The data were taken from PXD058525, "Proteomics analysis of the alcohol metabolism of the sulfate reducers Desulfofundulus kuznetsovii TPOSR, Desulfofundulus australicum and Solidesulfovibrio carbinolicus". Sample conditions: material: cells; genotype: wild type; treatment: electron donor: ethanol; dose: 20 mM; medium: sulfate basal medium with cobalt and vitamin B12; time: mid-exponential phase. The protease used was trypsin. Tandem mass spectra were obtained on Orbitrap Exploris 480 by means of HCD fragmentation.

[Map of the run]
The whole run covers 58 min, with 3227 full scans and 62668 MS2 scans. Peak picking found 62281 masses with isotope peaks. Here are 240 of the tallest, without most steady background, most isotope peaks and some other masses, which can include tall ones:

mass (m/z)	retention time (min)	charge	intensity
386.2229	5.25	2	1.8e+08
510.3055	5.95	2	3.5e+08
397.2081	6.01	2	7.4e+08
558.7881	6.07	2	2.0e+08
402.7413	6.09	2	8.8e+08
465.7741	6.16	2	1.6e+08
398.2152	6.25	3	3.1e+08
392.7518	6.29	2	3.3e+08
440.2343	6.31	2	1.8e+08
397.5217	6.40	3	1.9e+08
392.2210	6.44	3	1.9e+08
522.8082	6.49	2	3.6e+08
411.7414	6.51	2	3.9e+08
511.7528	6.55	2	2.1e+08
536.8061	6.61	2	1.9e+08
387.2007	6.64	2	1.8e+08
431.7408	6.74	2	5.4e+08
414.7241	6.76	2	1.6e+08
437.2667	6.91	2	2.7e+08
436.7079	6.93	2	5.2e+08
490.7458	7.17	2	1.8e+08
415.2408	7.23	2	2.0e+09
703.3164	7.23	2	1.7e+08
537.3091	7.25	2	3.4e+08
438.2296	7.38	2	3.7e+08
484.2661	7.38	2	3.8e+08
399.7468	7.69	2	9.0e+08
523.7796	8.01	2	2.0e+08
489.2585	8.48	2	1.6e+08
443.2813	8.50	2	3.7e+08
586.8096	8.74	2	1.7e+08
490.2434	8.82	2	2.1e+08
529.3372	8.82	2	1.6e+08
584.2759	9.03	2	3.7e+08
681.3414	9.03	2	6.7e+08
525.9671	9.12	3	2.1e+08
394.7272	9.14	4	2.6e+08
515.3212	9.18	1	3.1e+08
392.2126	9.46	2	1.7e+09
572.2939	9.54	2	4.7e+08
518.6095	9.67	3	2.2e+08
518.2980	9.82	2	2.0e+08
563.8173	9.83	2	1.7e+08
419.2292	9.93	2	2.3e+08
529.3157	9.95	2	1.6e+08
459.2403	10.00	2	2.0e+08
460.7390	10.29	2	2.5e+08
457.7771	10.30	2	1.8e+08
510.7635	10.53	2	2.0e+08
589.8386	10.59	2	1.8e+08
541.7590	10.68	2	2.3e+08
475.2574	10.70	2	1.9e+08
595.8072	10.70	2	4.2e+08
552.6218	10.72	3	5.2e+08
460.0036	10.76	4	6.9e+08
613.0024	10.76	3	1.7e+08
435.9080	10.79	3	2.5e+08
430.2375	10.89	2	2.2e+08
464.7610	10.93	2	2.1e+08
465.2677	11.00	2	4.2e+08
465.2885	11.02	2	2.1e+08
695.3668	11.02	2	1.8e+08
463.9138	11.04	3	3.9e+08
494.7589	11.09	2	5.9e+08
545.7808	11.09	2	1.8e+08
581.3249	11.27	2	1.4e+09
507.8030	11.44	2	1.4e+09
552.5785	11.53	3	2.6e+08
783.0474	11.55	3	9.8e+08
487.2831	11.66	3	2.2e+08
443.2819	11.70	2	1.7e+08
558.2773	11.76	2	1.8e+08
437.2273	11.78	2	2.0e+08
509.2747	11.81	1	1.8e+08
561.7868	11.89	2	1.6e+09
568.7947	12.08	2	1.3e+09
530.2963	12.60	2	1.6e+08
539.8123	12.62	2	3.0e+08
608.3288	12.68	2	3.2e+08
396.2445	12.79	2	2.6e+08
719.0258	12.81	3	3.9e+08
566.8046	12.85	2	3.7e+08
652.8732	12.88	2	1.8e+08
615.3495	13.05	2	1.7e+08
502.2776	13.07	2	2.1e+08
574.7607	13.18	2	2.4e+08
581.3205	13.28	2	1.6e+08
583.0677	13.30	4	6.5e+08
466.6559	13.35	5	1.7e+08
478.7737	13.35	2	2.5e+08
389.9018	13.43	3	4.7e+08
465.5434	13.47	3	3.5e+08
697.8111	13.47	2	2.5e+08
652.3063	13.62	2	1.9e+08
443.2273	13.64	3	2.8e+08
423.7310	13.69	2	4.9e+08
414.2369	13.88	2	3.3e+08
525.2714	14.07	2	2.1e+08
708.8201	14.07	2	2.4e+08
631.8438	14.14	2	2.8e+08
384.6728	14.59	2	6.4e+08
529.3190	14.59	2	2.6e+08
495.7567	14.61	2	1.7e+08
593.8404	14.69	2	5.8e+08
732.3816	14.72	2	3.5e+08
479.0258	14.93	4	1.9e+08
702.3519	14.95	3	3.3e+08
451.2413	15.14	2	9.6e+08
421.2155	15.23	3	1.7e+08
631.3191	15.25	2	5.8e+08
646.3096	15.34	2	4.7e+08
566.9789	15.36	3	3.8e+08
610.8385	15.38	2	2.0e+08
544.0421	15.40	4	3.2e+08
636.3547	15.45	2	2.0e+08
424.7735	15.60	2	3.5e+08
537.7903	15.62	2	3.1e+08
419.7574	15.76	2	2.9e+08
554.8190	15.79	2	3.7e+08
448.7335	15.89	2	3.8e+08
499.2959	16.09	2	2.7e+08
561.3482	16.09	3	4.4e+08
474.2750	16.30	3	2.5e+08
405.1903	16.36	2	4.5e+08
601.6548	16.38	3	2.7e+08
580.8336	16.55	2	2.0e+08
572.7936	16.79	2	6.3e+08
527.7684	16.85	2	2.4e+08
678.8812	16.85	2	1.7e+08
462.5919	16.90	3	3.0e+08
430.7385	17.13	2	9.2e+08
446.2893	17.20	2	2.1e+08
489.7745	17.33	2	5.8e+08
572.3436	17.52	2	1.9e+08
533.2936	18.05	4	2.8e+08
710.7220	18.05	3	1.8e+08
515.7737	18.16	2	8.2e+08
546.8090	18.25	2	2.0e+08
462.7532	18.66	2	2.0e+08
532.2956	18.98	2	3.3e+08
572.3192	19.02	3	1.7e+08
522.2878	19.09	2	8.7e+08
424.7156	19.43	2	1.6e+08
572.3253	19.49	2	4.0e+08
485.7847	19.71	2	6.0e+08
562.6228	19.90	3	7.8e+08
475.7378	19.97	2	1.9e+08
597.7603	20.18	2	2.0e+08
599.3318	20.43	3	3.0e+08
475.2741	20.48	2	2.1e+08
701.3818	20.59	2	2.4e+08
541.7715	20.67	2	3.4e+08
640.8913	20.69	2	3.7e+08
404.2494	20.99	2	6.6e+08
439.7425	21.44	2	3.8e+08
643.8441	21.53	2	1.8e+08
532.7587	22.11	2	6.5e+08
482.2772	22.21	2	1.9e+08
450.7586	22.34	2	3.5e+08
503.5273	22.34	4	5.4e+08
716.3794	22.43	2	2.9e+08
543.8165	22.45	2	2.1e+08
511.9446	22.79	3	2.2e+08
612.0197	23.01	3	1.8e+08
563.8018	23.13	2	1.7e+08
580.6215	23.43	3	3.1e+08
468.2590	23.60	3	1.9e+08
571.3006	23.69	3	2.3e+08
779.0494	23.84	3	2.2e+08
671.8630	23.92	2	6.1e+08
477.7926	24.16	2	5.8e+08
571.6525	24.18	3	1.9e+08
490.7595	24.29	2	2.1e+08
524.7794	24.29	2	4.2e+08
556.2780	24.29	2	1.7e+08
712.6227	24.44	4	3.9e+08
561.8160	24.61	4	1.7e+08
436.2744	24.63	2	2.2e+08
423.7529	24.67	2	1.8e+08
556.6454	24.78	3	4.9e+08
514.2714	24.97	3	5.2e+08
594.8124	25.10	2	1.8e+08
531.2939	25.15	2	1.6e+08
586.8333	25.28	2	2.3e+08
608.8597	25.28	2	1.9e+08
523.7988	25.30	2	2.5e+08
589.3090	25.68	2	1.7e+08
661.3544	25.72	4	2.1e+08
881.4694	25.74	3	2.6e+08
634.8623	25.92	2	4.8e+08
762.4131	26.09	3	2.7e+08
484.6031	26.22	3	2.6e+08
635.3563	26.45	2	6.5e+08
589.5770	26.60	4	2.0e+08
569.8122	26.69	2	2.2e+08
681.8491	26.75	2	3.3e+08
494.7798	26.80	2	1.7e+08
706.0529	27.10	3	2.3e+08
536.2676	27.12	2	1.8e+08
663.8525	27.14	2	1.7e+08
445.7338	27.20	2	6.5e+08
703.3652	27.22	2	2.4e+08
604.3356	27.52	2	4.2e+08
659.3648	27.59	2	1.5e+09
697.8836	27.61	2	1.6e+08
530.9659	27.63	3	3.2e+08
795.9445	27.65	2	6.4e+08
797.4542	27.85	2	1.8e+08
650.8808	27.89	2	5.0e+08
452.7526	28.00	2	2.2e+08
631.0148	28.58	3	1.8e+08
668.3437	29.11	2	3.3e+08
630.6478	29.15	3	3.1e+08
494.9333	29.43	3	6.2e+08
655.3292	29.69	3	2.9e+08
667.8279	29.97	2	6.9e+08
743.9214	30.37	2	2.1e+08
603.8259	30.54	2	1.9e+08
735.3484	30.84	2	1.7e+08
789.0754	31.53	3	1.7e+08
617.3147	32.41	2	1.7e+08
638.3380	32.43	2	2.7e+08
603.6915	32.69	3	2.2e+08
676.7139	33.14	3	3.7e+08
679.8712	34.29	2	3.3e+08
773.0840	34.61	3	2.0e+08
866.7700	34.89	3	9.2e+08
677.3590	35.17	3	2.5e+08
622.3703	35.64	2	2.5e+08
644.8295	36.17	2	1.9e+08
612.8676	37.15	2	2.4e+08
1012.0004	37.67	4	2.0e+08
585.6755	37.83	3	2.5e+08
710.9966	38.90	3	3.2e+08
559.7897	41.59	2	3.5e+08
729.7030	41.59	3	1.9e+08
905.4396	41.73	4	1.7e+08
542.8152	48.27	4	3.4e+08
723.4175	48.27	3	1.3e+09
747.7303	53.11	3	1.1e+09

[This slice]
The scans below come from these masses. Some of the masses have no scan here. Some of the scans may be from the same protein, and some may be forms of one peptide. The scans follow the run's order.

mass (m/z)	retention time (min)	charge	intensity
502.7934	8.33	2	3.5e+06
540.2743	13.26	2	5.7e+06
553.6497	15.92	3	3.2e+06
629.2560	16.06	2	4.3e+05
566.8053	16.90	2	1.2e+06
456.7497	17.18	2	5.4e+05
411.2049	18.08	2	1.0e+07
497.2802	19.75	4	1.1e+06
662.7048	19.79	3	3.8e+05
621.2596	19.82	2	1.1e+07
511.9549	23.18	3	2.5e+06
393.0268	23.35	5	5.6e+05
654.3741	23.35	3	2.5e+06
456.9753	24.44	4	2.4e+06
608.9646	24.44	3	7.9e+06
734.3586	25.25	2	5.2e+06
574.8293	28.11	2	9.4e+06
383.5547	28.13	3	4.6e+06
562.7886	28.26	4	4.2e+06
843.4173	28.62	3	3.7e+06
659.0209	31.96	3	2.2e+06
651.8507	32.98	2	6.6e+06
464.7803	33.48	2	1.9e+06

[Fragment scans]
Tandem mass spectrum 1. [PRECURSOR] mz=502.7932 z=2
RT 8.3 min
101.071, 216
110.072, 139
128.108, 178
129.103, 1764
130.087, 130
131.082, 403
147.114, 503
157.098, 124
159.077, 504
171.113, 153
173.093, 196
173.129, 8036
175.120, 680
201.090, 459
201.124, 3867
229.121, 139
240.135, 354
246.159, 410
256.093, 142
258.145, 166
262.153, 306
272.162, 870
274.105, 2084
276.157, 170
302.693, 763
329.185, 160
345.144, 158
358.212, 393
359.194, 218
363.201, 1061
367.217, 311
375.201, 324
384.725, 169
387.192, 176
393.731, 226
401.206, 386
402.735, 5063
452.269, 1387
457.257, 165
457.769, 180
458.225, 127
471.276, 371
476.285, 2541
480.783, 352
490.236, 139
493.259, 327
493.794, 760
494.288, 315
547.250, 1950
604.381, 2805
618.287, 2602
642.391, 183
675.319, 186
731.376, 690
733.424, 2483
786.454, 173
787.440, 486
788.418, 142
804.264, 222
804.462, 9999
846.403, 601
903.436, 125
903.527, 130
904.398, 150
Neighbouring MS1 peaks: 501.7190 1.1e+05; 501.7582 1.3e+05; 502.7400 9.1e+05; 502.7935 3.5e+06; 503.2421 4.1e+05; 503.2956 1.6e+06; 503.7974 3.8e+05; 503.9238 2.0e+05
Ranked matches:
1) TVAEKLTSR (firm, 99%)
Annotated peaks: 171.113: int VA; 173.093: int AE-CO; 173.129: a2; 175.120: y1; 201.090: int AE; 201.124: b2; 240.135: int EK-H2O; 258.145: int EK; 262.153: y2; 272.162: b3; 302.693: y5++; 329.185: int AEK; 358.212: y6-H2O++; 363.201: y3; 367.217: y6++; 393.731: y7-H2O++; 401.206: b4; 402.735: y7++; 452.269: y8++; 476.285: y4; 604.381: y5; 642.391: b6; 733.424: y6; 786.454: y7-H2O; 787.440: y7-NH3; 804.462: y7; 903.527: y8
Apparently also in the isolation window: TGDLAGDEAR/2 at m/z 502.74, with 159.077: b2; 246.159: y2; 274.105: b3; 375.201: y3; 387.192: b4; 458.225: b5; 547.250: y5; 618.287: y6; 731.376: y7; 846.403: y8

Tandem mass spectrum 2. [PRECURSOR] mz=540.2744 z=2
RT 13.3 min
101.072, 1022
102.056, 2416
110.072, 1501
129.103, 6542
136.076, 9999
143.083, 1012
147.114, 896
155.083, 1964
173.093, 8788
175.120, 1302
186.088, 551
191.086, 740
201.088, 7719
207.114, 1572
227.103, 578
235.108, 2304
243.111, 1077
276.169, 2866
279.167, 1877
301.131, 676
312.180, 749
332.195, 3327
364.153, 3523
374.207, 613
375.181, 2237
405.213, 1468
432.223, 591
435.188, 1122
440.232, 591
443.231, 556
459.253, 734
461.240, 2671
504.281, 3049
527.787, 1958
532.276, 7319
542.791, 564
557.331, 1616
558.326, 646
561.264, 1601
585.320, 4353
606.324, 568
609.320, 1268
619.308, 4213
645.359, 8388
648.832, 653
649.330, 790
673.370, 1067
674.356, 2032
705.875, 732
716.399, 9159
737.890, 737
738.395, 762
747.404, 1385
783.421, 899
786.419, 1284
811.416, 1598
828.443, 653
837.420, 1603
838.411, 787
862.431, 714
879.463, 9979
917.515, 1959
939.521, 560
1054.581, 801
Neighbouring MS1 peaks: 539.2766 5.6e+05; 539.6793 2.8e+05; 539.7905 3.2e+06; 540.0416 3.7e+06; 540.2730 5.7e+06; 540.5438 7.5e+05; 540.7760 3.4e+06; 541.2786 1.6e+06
Ranked matches:
1) AEYALAEGQK (firm, 99%)
Annotated peaks: 101.072: immonium Q; 102.056: immonium E; 129.103: y1-H2O; 136.076: immonium Y; 147.114: y1; 173.093: a2; 186.088: int GQ; 201.088: b2; 207.114: int YA-CO; 235.108: int YA; 332.195: y3; 364.153: b3; 435.188: b4; 440.232: y8++; 443.231: y4-H2O; 461.240: y4; 532.276: y5; 619.308: b6; 645.359: y6; 716.399: y7; 862.431: y8-NH3; 879.463: y8
Apparently also in the isolation window: SMRPLPEKYHGLKDVETR/4 at m/z 539.79, with 175.120: y1; 276.169: y2; 375.181: b3; 405.213: y3; 504.281: y4; 585.320: b5; 747.404: y6; 811.416: b7; 917.515: y8

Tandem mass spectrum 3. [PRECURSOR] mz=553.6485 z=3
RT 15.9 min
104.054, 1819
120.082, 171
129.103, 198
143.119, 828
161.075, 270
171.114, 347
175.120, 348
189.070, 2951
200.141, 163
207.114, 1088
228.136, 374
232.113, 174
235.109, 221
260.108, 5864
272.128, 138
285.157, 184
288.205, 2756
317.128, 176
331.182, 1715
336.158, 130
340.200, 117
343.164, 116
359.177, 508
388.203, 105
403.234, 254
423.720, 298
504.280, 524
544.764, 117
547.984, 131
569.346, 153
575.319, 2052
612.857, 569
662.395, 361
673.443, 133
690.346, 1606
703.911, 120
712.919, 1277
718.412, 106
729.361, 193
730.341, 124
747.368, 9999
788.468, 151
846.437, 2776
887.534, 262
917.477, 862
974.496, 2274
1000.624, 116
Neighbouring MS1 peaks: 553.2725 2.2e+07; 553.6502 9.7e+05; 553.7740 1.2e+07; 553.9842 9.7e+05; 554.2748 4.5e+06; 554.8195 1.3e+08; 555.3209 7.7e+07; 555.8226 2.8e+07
Ranked matches:
1) SFTVSHIVDKERIK (good, 90%)
Annotated peaks: 120.082: immonium F; 129.103: y1-H2O; 200.141: y3-NH3++; 207.114: a2; 235.109: b2; 336.158: b3; 569.346: y9++; 612.857: y10++; 662.395: y11++; 673.443: y5; 703.911: y12-H2O++; 712.919: y12++; 788.468: y6; 887.534: y7; 1000.624: y8
Apparently also in the isolation window: MGAVGDATDIR/2 at m/z 553.27, with 175.120: y1; 189.070: b2; 260.108: b3; 288.205: y2; 359.177: b4; 403.234: y3; 504.280: y4; 575.319: y5; 690.346: y6; 747.368: y7; 846.437: y8; 917.477: y9; 974.496: y10

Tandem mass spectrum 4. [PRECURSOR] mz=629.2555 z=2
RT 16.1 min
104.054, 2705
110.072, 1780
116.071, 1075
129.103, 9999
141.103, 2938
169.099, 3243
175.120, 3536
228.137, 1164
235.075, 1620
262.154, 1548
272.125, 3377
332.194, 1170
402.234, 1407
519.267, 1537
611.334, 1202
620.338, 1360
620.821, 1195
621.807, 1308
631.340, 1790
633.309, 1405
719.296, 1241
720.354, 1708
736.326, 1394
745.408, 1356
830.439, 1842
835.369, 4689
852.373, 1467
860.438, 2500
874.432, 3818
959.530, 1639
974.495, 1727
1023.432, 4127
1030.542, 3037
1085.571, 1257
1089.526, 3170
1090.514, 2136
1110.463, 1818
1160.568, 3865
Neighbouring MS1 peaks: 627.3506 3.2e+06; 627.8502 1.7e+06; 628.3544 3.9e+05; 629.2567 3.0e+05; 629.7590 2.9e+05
Ranked matches:
1) M[Oxidation]SGMDSNAWSR (firm, 99%)
Annotated peaks: 104.054: immonium M; 175.120: y1; 235.075: b2; 262.154: y2; 519.267: y4; 633.309: y5; 720.354: y6; 835.369: y7; 1023.432: y9; 1110.463: y10

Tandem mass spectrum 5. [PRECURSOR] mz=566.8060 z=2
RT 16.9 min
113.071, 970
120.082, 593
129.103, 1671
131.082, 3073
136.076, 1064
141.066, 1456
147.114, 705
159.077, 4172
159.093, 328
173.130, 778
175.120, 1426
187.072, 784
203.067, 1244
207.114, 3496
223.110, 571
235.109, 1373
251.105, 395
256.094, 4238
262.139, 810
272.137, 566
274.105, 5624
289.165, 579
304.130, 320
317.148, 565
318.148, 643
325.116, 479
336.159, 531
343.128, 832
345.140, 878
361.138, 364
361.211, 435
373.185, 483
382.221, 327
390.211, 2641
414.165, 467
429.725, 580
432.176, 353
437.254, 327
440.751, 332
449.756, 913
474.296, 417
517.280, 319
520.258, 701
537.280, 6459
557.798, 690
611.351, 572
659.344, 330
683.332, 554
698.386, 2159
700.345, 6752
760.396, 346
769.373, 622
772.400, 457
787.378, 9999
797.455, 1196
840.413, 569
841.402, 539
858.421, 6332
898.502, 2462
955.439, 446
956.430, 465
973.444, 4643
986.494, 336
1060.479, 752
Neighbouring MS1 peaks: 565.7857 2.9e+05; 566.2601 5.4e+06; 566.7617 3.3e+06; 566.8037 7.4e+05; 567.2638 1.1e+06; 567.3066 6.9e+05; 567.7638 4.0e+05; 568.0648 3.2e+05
Against scan 3, this peptide measures about 526.33 Da lighter. Shared peaks include that scan's b2 and b3. Shifted by that mass, divided by the ion's charge: that scan's y5 to 147.114 (y1 here), y6 to 262.139 (y2 here), y7 to 361.211 (y3 here), y8 to 474.296 (y4 here), y12++ to 449.756 (y8++ here).
Ranked matches:
1) SFTVSHIVDK (firm, 99%)
Annotated peaks: 120.082: immonium F; 129.103: y1-H2O; 147.114: y1; 207.114: a2; 235.109: b2; 262.139: y2; 318.148: b3-H2O; 336.159: b3; 361.211: y3; 440.751: y8-H2O++; 449.756: y8++; 474.296: y4; 557.798: p-H2O++; 611.351: y5; 698.386: y6; 772.400: b7; 797.455: y7; 898.502: y8; 986.494: b9
Apparently also in the isolation window: ASDASYFTNR/2 at m/z 566.26, with 159.077: b2; 175.120: y1; 274.105: b3; 289.165: y2; 345.140: b4; 390.211: y3; 432.176: b5; 537.280: y4; 700.345: y5; 787.378: y6; 973.444: y8; 1060.479: y9

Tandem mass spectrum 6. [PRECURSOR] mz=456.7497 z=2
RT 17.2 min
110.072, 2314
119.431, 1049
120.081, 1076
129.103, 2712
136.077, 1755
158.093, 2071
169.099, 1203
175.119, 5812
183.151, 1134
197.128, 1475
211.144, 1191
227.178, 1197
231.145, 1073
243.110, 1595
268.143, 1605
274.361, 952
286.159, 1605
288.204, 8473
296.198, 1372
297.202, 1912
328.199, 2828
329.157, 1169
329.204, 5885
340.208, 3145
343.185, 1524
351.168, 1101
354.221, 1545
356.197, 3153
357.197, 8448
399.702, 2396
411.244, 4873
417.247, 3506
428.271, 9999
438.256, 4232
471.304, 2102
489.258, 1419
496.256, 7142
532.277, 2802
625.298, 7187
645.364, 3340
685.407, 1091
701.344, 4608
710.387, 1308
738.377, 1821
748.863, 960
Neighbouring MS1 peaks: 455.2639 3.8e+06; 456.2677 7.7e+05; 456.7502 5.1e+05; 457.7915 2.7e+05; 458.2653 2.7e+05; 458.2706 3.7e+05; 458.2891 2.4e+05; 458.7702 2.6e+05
Ranked matches:
1) [Gln->pyro-Glu]-QRIDELR (firm, 98%)
Annotated peaks: 158.093: y1-NH3; 175.119: y1; 268.143: b2; 288.204: y2; 417.247: y3; 496.256: b4; 532.277: y4; 625.298: b5; 645.364: y5; 710.387: a6; 738.377: b6

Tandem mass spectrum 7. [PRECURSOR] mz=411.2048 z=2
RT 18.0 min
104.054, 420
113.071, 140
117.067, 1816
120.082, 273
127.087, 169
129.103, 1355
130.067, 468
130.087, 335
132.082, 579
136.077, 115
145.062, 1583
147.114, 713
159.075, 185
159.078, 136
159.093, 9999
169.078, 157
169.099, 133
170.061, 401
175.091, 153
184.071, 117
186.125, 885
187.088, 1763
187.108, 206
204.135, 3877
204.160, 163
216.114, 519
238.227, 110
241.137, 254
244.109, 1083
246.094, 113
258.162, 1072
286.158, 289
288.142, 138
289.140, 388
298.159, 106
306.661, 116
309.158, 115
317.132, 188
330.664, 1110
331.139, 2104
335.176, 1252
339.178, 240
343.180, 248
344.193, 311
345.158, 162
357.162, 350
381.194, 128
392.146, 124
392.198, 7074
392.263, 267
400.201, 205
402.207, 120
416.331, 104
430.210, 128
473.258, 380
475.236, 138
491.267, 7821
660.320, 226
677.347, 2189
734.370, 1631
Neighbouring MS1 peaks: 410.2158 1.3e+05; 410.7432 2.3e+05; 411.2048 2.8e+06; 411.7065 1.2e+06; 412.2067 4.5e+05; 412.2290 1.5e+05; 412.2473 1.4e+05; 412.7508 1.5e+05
Ranked matches:
1) SGWVGMGK (firm, 99%)
Annotated peaks: 104.054: immonium M; 117.067: a2; 129.103: y1-H2O; 130.087: y1-NH3; 145.062: b2; 147.114: y1; 159.093: immonium W; 186.125: y2-H2O; 187.108: y2-NH3; 204.135: y2; 216.114: int GW-CO; 244.109: int GW; 246.094: int GMG; 258.162: int WV-CO; 286.158: int WV; 288.142: int VGM; 330.664: y6-NH3++; 331.139: b3; 335.176: y3; 339.178: y6++; 343.180: int GWV; 392.198: y4; 400.201: int GWVG; 430.210: b4; 491.267: y5; 660.320: y6-NH3; 677.347: y6; 734.370: y7

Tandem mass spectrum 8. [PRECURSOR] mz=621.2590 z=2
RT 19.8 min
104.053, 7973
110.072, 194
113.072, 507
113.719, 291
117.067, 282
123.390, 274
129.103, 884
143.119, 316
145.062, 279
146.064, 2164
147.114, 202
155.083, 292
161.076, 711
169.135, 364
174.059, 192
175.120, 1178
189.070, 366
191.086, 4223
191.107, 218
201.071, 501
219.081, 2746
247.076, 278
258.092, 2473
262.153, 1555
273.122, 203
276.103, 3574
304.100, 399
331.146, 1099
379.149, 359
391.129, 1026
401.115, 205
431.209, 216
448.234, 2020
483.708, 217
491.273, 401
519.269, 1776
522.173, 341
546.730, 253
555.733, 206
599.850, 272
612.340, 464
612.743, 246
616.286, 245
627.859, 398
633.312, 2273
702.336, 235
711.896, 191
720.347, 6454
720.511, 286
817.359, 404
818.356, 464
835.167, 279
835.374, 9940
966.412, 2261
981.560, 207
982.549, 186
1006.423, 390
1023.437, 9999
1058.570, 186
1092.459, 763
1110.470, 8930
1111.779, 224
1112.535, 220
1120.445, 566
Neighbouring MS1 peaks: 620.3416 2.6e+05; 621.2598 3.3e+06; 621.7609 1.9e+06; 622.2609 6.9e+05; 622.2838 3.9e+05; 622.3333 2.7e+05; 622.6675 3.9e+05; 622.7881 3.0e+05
Against scan 4, this peptide measures about 15.99 Da lighter. Recurring here: scan 4's y1, y2, y4, y5, y6, y7, y9 and y10. Moved by the same mass: scan 4's b2 to 219.081.
Ranked matches:
1) MSGMDSNAWSR (firm, 99%)
Annotated peaks: 104.053: immonium M; 117.067: int SG-CO; 145.062: int SG; 161.076: int GM-CO; 175.120: y1; 189.070: int GM; 191.086: a2; 201.071: b2-H2O; 219.081: b2; 247.076: int MD; 258.092: b3-H2O; 262.153: y2; 273.122: int SNA; 276.103: b3; 304.100: int GMD; 391.129: int SGMD; 431.209: y3-NH3; 448.234: y3; 483.708: y8++; 519.269: y4; 522.173: b5; 546.730: y10-H2O++; 555.733: y10++; 612.743: p-NH3++; 616.286: y5-NH3; 633.312: y5; 702.336: y6-H2O; 720.347: y6; 817.359: y7-H2O; 818.356: y7-NH3; 835.374: y7; 966.412: y8; 1006.423: y9-NH3; 1023.437: y9; 1092.459: y10-H2O; 1110.470: y10

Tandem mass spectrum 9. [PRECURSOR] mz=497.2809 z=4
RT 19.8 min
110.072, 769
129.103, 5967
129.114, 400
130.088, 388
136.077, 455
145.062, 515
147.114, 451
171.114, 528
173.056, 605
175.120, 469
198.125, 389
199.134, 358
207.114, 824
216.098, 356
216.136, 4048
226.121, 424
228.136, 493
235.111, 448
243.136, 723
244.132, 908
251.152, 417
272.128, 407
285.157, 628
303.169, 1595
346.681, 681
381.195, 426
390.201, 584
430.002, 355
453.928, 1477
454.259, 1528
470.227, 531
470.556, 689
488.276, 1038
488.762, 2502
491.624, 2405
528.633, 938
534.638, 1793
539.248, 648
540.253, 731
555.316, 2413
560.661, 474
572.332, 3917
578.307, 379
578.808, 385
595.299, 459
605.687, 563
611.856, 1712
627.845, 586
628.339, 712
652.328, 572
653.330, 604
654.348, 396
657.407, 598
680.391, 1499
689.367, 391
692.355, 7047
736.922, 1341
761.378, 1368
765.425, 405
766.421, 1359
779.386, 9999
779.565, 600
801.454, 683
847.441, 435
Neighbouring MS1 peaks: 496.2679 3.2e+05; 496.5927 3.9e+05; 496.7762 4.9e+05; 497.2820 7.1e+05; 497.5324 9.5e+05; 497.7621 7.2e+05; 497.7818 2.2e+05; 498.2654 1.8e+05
Ranked matches:
1) DGVLELHLPRQEKAQPR (firm, 99%)
Annotated peaks: 110.072: immonium H; 129.114: immonium R; 145.062: a2; 173.056: b2; 175.120: y1; 244.132: a3; 272.128: b3; 453.928: y11+++; 454.259: y11+++ isotope; 491.624: y12+++; 534.638: y13+++; 555.316: y9++; 572.332: y14+++; 611.856: y10++; 680.391: y11++; 801.454: y13++
Apparently also in the isolation window: SKSPFSWR/2 at m/z 497.76, with 216.136: b2; 303.169: b3; 595.299: y4; 692.355: y5; 779.386: y6

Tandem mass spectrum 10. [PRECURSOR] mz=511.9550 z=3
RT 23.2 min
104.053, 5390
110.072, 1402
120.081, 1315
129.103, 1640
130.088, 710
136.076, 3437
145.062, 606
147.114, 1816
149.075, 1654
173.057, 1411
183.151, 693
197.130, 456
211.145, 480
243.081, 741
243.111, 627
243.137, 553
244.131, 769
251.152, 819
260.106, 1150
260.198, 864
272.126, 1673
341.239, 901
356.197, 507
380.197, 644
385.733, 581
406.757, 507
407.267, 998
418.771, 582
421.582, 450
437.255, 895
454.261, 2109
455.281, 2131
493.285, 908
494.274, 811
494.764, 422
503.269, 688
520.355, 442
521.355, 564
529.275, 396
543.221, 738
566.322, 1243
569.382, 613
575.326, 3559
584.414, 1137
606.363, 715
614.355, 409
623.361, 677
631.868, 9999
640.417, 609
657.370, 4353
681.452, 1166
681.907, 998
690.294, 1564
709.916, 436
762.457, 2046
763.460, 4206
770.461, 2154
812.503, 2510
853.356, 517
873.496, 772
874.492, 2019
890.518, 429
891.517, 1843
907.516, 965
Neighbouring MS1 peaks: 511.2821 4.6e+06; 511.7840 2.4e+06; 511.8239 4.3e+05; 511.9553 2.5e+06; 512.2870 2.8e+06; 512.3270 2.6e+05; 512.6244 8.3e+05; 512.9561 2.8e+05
Compared with scan 9, this peptide measures about 452.25 Da lighter. The peaks in common include scan 9's b2 and b3. Moved by the same mass, divided by the ion's charge: scan 9's y10++ to 385.733 (y6++ here), y11++ to 454.261 (y7++ here), y13++ to 575.326 (y9++ here), y14+++ to 421.582 (y10+++ here).
Ranked matches:
1) DGVLELHLPRQEK (firm, 99%)
Annotated peaks: 110.072: immonium H; 129.103: y1-H2O; 130.088: y1-NH3; 145.062: a2; 147.114: y1; 173.057: b2; 244.131: a3; 272.126: b3; 380.197: int ELH; 385.733: y6++; 421.582: y10+++; 454.261: y7++; 566.322: y9-H2O++; 575.326: y9++; 623.361: y10-NH3++; 631.868: y10++; 657.370: y5; 709.916: y12++; 770.461: y6; 907.516: y7
Apparently also in the isolation window: MQNQLFLK/2 at m/z 511.28, with 260.106: b2; 260.198: y2; 407.267: y3; 520.355: y4; 762.457: y6; 890.518: y7

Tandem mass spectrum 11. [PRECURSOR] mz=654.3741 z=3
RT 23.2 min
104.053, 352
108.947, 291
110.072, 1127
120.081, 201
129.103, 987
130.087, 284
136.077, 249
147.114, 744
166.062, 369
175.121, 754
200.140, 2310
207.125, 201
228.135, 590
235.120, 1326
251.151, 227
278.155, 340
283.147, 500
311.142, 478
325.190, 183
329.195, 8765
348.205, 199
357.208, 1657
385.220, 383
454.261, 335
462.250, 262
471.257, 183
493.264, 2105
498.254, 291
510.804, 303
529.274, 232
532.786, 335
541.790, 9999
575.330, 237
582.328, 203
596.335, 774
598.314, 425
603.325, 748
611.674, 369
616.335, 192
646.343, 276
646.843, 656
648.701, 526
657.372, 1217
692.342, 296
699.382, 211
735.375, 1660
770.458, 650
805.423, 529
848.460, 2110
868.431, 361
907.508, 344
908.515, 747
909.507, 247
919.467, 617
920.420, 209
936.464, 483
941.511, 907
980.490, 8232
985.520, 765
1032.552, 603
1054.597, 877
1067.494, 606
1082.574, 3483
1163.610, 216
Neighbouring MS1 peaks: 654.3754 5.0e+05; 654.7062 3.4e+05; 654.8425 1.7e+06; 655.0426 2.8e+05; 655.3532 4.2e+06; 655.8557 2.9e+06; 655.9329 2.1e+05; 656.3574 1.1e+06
Compared with scan 10, the neutral mass is about 427.26 Da heavier. Shared peaks include scan 10's y1, y5, y6, y7, y7++ and y9++. Moved by the same mass: that scan's b3 to 699.382 (b7 here).
Ranked matches:
1) ASLRDGVLELHLPRQEK (good, 90%)
Annotated peaks: 110.072: immonium H; 129.103: y1-H2O; 130.087: y1-NH3; 147.114: y1; 454.261: y7++; 462.250: b9-H2O++; 471.257: b9++; 510.804: y8++; 575.330: y9++; 596.335: b11++; 648.701: p-NH3+++; 657.372: y5; 699.382: b7; 770.458: y6; 907.508: y7; 941.511: b9; 1054.597: b10
Apparently also in the isolation window: NLPHITENLMK/2 at m/z 655.35, with 228.135: b2; 278.155: y2; 325.190: b3; 735.375: y6; 805.423: b7; 848.460: y7; 919.467: b8; 985.520: y8; 1032.552: b9; 1082.574: y9

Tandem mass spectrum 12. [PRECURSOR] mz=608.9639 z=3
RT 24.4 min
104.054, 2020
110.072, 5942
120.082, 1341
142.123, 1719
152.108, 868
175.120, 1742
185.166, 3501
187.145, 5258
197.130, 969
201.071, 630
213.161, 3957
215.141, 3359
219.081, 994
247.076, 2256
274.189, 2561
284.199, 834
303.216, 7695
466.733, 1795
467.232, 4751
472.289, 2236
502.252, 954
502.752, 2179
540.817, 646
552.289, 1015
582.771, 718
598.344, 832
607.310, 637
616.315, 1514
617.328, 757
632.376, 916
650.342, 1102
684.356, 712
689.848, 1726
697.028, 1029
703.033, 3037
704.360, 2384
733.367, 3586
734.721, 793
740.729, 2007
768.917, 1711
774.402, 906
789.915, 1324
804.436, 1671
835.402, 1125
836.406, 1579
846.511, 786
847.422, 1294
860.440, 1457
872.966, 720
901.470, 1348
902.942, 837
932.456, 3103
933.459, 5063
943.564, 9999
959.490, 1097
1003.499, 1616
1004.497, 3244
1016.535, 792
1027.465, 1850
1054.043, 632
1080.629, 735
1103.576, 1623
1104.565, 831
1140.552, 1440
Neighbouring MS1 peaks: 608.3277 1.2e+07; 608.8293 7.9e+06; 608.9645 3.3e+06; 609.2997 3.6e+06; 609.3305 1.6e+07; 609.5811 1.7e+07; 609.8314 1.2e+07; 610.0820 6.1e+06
Ranked matches:
1) MDISFQSGVFDKSHAR (firm, 99%)
Annotated peaks: 104.054: immonium M; 110.072: immonium H; 120.082: immonium F; 175.120: y1; 219.081: a2; 247.076: b2; 552.289: y10++; 598.344: y5; 607.310: y11-H2O++; 616.315: y11++; 689.848: y12++; 733.367: y13++; 789.915: y14++; 847.422: y15++; 860.440: y7; 1016.535: y9; 1103.576: y10
Apparently also in the isolation window: LVAPMSVEDVR/2 at m/z 608.33, with 213.161: b2; 274.189: y2; 284.199: b3; 617.328: y5; 704.360: y6; 835.402: y7; 932.456: y8; 1003.499: y9

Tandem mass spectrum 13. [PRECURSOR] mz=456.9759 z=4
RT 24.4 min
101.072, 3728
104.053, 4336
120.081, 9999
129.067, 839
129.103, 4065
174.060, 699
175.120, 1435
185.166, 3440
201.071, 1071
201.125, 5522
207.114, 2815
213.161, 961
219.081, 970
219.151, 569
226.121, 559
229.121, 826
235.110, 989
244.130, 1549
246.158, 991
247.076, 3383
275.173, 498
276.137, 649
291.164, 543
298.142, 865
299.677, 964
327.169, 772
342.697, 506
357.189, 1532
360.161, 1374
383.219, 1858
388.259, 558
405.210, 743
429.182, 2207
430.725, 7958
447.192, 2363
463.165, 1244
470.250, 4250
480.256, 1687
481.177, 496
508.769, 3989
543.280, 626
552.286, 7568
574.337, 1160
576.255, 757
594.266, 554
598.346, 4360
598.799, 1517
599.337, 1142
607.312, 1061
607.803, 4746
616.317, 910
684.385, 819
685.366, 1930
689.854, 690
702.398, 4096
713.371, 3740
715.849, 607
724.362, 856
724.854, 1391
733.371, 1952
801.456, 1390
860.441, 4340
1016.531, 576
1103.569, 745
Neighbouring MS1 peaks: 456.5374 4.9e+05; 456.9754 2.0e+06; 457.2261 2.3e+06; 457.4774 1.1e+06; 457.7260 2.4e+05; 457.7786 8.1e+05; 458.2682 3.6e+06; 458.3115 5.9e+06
Same neutral mass as scan 12, at another charge and at about the same time. Shared peaks include that scan's y5, y7, y9, y10, y10++, y11++, y12++ and y13++.
Ranked matches:
1) MDISFQSGVFDKSHAR (firm, 99%)
Annotated peaks: 101.072: immonium Q; 104.053: immonium M; 120.081: immonium F; 175.120: y1; 201.125: int IS; 207.114: int SF-CO; 219.081: a2; 229.121: int DI; 235.110: int SF; 244.130: int DK; 246.158: y2; 247.076: b2; 276.137: int FQ; 291.164: y5-NH3++; 299.677: y5++; 357.189: y6++; 360.161: b3; 383.219: y3; 429.182: b4-H2O; 430.725: y7++; 447.192: b4; 470.250: y4; 480.256: y8++; 508.769: y9++; 543.280: y10-H2O++; 552.286: y10++; 576.255: b5-H2O; 594.266: b5; 598.346: y5; 607.312: y11-H2O++; 607.803: y11-NH3++; 616.317: y11++; 689.854: y12++; 713.371: y6; 724.362: y13-H2O++; 724.854: y13-NH3++; 733.371: y13++; 860.441: y7; 1016.531: y9; 1103.569: y10

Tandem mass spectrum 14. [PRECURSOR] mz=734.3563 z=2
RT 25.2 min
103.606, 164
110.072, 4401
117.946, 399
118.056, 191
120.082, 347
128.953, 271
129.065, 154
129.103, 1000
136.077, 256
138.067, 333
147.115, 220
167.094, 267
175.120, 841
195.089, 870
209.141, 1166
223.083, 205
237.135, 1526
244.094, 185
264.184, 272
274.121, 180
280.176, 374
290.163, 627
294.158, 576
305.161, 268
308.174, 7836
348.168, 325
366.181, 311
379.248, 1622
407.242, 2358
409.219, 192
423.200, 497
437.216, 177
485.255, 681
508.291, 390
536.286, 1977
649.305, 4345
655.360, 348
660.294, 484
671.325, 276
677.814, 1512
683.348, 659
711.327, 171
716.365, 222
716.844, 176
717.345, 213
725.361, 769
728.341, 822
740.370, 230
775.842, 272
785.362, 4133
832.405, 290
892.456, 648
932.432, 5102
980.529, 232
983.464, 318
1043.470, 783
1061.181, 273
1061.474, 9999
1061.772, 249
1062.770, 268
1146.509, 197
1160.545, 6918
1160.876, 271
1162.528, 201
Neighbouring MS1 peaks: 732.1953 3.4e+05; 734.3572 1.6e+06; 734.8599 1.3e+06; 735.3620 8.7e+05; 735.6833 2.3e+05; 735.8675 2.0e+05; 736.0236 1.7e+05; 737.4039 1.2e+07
Ranked matches:
1) LGHVEFGGGEYFR (firm, 99%)
Annotated peaks: 110.072: immonium H; 120.082: immonium F; 136.077: immonium Y; 167.094: int GH-CO; 175.120: y1; 195.089: int GH; 209.141: int HV-CO; 237.135: int HV; 244.094: int GGE; 280.176: a3; 290.163: b3-H2O; 294.158: int GHV; 305.161: y2-NH3; 308.174: b3; 348.168: int HVE-H2O; 366.181: int HVE; 379.248: a4; 407.242: b4; 423.200: int GHVE; 485.255: y3; 508.291: a5; 536.286: b5; 649.305: y11++; 655.360: a6; 671.325: y5; 677.814: y12++; 683.348: b6; 728.341: y6; 740.370: b7; 785.362: y7; 932.432: y8; 983.464: b10; 1043.470: y9-H2O; 1061.474: y9; 1160.545: y10

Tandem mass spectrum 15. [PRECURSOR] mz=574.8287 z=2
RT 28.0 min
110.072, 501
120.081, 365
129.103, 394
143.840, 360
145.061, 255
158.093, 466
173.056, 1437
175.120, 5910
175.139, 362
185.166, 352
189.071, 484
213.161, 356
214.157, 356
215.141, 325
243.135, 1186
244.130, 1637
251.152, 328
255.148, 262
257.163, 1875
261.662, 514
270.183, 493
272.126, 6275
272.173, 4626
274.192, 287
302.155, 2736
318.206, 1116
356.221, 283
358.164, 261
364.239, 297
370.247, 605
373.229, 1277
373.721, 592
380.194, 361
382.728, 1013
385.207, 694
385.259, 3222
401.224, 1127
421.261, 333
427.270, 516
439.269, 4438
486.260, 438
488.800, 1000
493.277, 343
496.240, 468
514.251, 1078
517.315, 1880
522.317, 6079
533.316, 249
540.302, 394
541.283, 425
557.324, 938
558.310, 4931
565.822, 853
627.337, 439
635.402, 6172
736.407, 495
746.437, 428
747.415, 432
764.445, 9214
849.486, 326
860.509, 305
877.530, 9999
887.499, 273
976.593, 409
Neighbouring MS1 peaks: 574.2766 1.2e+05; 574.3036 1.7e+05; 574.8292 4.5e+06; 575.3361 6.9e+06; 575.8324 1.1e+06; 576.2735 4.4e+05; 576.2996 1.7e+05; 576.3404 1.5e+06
Compared with scan 10, this peptide measures about 385.20 Da lighter. The peaks in common include scan 10's b2 and b3. Shifted by that mass, divided by the ion's charge: that scan's y5 to 272.173 (y2 here), y6 to 385.259 (y3 here), y7 to 522.317 (y4 here), y9++ to 382.728 (y6++ here), y10++ to 439.269 (y7++ here).
Ranked matches:
1) DGVLELHLPR (firm, 99%)
Annotated peaks: 110.072: immonium H; 145.061: a2; 158.093: y1-NH3; 173.056: b2; 175.120: y1; 185.166: int VL-CO; 213.161: int VL; 215.141: int LE-CO; 243.135: int LE; 244.130: a3; 251.152: int LH; 255.148: y2-NH3; 270.183: int GVL; 272.126: b3; 272.173: y2; 318.206: y5++; 356.221: int LEL; 364.239: int LHL; 373.721: y6-H2O++; 380.194: int ELH; 382.728: y6++; 385.207: b4; 385.259: y3; 439.269: y7++; 486.260: a5; 488.800: y8++; 493.277: int LELH; 496.240: b5-H2O; 514.251: b5; 517.315: y9++; 522.317: y4; 565.822: p-H2O++; 627.337: b6; 635.402: y5; 746.437: y6-H2O; 747.415: y6-NH3; 764.445: y6; 860.509: y7-NH3; 877.530: y7; 976.593: y8

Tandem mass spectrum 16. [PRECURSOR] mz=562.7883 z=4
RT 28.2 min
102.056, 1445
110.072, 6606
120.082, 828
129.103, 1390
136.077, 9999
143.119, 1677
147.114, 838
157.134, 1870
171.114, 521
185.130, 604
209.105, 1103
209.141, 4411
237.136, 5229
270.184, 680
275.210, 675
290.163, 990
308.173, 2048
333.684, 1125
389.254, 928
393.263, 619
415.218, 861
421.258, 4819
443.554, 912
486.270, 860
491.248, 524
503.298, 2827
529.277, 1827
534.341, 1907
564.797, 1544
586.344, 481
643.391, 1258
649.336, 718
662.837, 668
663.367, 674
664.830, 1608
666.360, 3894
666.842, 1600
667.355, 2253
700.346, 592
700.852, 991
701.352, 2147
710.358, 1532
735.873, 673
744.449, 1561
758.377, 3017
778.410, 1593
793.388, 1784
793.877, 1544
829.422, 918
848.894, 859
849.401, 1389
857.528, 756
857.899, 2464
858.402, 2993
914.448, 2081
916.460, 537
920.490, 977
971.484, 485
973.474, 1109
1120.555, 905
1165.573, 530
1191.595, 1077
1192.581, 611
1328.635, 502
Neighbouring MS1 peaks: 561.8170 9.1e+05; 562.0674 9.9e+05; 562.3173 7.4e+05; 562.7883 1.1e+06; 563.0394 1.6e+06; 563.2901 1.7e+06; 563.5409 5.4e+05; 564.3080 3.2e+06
Ranked matches:
1) HVAIIEDAAHAFGSYYNNKK (firm, 99%)
Annotated peaks: 102.056: immonium E; 110.072: immonium H; 120.082: immonium F; 129.103: y1-H2O; 136.077: immonium Y; 143.119: int VA-CO; 147.114: y1; 157.134: int AI-CO; 171.114: int VA; 185.130: int AI; 209.105: int AH; 209.141: a2; 237.136: b2; 275.210: y2; 290.163: b3-H2O; 308.173: b3; 333.684: y5++; 389.254: y3; 393.263: a4; 415.218: y6++; 421.258: b4; 443.554: y11+++; 486.270: y4-NH3; 503.298: y4; 529.277: b10++; 534.341: b5; 564.797: b11++; 649.336: y5-NH3; 664.830: y11++; 666.360: y5; 666.842: b13++; 700.346: y12++; 700.852: y12++ isotope; 701.352: b19+++; 710.358: b14++; 735.873: y13++; 778.410: b7; 793.388: y14++; 829.422: y6; 848.894: y15-H2O++; 849.401: y15-H2O++ isotope; 857.899: y15++; 858.402: y15++ isotope; 914.448: y16++; 916.460: y7; 920.490: b9; 973.474: y8; 1120.555: y9; 1191.595: y10; 1328.635: y11

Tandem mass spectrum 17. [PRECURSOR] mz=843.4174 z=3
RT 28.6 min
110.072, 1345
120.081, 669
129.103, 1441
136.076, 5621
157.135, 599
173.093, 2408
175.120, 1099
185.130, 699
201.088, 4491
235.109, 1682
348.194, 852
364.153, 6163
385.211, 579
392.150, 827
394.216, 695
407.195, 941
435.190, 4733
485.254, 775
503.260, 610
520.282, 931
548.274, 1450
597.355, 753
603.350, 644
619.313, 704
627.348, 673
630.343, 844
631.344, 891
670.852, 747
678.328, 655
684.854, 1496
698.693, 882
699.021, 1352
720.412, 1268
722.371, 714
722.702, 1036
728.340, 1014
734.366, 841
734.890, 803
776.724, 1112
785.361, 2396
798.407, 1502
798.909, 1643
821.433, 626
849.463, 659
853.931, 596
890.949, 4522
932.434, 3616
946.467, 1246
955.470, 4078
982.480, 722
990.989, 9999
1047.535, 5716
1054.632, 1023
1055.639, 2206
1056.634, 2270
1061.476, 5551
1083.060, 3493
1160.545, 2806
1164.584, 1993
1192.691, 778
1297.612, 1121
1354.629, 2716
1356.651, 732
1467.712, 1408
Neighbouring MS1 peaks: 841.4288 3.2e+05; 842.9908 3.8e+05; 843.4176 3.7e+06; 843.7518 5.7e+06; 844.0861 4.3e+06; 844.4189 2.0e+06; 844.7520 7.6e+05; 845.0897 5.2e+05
Compared with scan 14, the neutral mass is about 1060.53 Da heavier. Recurring here: scan 14's y1, y3, y6, y7, y8, y9 and y10.
Ranked matches:
1) AEYALAEGQKLGHVEFGGGEYFR (firm, 99%)
Annotated peaks: 110.072: immonium H; 120.081: immonium F; 136.076: immonium Y; 157.135: int AL-CO; 173.093: a2; 175.120: y1; 185.130: int AL; 201.088: b2; 235.109: int YA; 348.194: int YAL; 364.153: b3; 385.211: int ALAE; 407.195: a4; 435.190: b4; 485.254: y3; 520.282: a5; 548.274: b5; 619.313: b6; 684.854: b13++; 722.371: y20+++; 722.702: y20+++ isotope; 728.340: y6; 734.366: y13++; 776.724: y21+++; 785.361: y7; 798.407: y14++; 798.909: b15++; 853.931: y15-NH3++; 890.949: y16++; 932.434: y8; 946.467: y17-H2O++; 955.470: y17++; 982.480: y18-NH3++; 990.989: y18++; 1047.535: y19++; 1061.476: y9; 1083.060: y20++; 1160.545: y10; 1164.584: y21++; 1297.612: y11; 1354.629: y12; 1467.712: y13

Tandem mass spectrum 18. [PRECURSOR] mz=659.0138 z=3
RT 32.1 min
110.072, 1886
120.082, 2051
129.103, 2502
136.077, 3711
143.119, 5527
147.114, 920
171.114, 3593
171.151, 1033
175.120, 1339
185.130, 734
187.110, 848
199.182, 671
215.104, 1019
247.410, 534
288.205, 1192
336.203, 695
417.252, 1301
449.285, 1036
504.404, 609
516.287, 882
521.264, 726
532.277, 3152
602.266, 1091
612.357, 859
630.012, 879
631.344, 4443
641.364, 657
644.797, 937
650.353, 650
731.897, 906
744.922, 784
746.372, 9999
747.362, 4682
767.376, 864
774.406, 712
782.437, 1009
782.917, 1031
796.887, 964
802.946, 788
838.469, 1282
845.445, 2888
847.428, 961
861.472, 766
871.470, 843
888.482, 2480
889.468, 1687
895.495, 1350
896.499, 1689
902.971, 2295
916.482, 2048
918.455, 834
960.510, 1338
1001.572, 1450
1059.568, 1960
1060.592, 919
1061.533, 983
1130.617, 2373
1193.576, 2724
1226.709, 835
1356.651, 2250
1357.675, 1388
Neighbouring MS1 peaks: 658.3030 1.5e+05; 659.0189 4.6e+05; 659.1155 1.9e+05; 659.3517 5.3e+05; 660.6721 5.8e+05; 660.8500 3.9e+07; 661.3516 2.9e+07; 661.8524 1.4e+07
Ranked matches:
1) AVIVVHYGGYAVDVDELR (good, 90%)
Annotated peaks: 110.072: immonium H; 136.077: immonium Y; 143.119: a2; 171.114: b2; 175.120: y1; 187.110: int VD-CO; 215.104: int VD; 288.205: y2; 336.203: int VVH; 417.252: y3; 532.277: y4; 631.344: y5; 746.372: y6; 747.362: y13++; 796.887: y14++; 845.445: y7; 896.499: b9; 902.971: y16++; 916.482: y8; 1059.568: b10; 1061.533: y9-H2O; 1130.617: b11; 1193.576: y11; 1356.651: y12

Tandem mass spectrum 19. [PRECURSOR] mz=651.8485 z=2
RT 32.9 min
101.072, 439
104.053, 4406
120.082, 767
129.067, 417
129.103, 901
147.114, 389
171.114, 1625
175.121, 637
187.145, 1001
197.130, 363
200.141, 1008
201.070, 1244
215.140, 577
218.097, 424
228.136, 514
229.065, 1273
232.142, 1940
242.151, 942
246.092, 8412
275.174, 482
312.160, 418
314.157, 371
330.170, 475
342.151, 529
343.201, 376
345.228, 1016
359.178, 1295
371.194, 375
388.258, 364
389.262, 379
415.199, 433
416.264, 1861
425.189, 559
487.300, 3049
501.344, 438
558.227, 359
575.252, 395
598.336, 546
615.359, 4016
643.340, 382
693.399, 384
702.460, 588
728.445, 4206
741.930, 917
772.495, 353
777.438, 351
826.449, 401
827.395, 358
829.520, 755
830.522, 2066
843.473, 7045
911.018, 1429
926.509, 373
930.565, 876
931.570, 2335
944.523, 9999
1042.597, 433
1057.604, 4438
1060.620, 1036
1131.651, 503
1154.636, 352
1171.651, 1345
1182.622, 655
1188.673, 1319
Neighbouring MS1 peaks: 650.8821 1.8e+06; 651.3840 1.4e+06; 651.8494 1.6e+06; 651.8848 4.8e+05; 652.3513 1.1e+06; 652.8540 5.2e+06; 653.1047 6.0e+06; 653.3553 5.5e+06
Ranked matches:
1) MNLTDLQAAIGR (firm, 99%)
Annotated peaks: 101.072: immonium Q; 104.053: immonium M; 175.121: y1; 187.145: int LT-CO; 197.130: int LT-H2O; 200.141: int NL-CO; 215.140: int LT; 218.097: a2; 228.136: int NL; 229.065: b2-NH3; 232.142: y2; 246.092: b2; 312.160: int LTD-H2O; 330.170: int LTD; 342.151: b3-NH3; 345.228: y3; 359.178: b3; 416.264: y4; 487.300: y5; 558.227: b5-NH3; 575.252: b5; 598.336: y6-NH3; 615.359: y6; 643.340: p-NH3++; 728.445: y7; 826.449: y8-NH3; 843.473: y8; 926.509: y9-H2O; 944.523: y9; 1057.604: y10; 1171.651: y11
Apparently also in the isolation window: IGAETGASILLGAK/2 at m/z 650.88, with 147.114: y1; 171.114: b2; 242.151: b3; 275.174: y3; 371.194: b4; 388.258: y4; 501.344: y5; 772.495: y8; 829.520: y9; 930.565: y10

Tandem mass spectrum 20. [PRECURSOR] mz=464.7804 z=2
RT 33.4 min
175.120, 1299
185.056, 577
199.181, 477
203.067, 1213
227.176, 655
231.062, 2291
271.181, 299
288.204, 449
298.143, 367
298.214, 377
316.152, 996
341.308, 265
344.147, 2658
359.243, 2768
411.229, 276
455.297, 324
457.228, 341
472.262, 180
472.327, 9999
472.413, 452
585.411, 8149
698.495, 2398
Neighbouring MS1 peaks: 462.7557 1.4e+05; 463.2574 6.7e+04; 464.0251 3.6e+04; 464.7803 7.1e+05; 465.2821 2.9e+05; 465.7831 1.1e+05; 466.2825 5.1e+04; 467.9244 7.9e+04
Ranked matches:
1) DDLLLALR (firm, 99%)
Annotated peaks: 175.120: y1; 199.181: int LL-CO; 203.067: a2; 227.176: int LL; 231.062: b2; 271.181: y2-NH3; 288.204: y2; 298.214: int LLA; 316.152: a3; 344.147: b3; 359.243: y3; 455.297: y4-NH3; 457.228: b4; 472.327: y4; 585.411: y5; 698.495: y6

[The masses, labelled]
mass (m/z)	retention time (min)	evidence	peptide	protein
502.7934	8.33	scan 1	TVAEKLTSR	DegT/DnrJ/EryC1/StrS family aminotransferase (A0A4P6HR03)
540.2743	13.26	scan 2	AEYALAEGQK	Molecular chaperone Hsp20 (A0A4P6HHB9)
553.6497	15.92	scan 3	SFTVSHIVDKERIK	Molecular chaperone Hsp20 (A0A4P6HHB9)
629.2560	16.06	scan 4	M[Oxidation]SGMDSNAWSR	DegT/DnrJ/EryC1/StrS family aminotransferase (A0A4P6HR03)
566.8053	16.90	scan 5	SFTVSHIVDK	Molecular chaperone Hsp20 (A0A4P6HHB9)
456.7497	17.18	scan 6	[Gln->pyro-Glu]-QRIDELR	DegT/DnrJ/EryC1/StrS family aminotransferase (A0A4P6HR03)
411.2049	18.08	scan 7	SGWVGMGK	DegT/DnrJ/EryC1/StrS family aminotransferase (A0A4P6HR03)
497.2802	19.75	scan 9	DGVLELHLPRQEKAQPR	Molecular chaperone Hsp20 (A0A4P6HHB9)
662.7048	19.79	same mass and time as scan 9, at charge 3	DGVLELHLPRQEKAQPR	Molecular chaperone Hsp20 (A0A4P6HHB9)
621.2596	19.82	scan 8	MSGMDSNAWSR	DegT/DnrJ/EryC1/StrS family aminotransferase (A0A4P6HR03)
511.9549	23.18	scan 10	DGVLELHLPRQEK	Molecular chaperone Hsp20 (A0A4P6HHB9)
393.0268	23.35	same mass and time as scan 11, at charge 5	ASLRDGVLELHLPRQEK	Molecular chaperone Hsp20 (A0A4P6HHB9)
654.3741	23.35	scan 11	ASLRDGVLELHLPRQEK	Molecular chaperone Hsp20 (A0A4P6HHB9)
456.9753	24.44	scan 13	MDISFQSGVFDKSHAR	DegT/DnrJ/EryC1/StrS family aminotransferase (A0A4P6HR03)
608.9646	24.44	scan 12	MDISFQSGVFDKSHAR	DegT/DnrJ/EryC1/StrS family aminotransferase (A0A4P6HR03)
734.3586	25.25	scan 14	LGHVEFGGGEYFR	Molecular chaperone Hsp20 (A0A4P6HHB9)
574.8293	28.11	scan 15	DGVLELHLPR	Molecular chaperone Hsp20 (A0A4P6HHB9)
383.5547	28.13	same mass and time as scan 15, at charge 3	DGVLELHLPR	Molecular chaperone Hsp20 (A0A4P6HHB9)
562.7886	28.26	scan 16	HVAIIEDAAHAFGSYYNNKK	DegT/DnrJ/EryC1/StrS family aminotransferase (A0A4P6HR03)
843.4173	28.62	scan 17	AEYALAEGQKLGHVEFGGGEYFR	Molecular chaperone Hsp20 (A0A4P6HHB9)
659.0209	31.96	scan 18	AVIVVHYGGYAVDVDELR	DegT/DnrJ/EryC1/StrS family aminotransferase (A0A4P6HR03)
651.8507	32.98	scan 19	MNLTDLQAAIGR	DegT/DnrJ/EryC1/StrS family aminotransferase (A0A4P6HR03)
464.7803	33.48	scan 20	DDLLLALR	DegT/DnrJ/EryC1/StrS family aminotransferase (A0A4P6HR03)

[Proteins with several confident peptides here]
- Scans 1, 4, 6, 7, 8, 12, 13, 16, 18, 19 and 20: 9 peptides of DegT/DnrJ/EryC1/StrS family aminotransferase (C3Y92_20070, A0A4P6HR03, Solidesulfovibrio carbinolicus). These scans cover residues 39-46, 126-134, 137-154, 160-179, 222-232, 251-262, 284-306 and 323-330 of its 395 residues.
- Scans 2, 3, 5, 9, 10, 11, 14, 15 and 17: 9 peptides of Molecular chaperone Hsp20 (C3Y92_04350, A0A4P6HHB9, Solidesulfovibrio carbinolicus). These scans cover residues 58-115 of its 122 residues.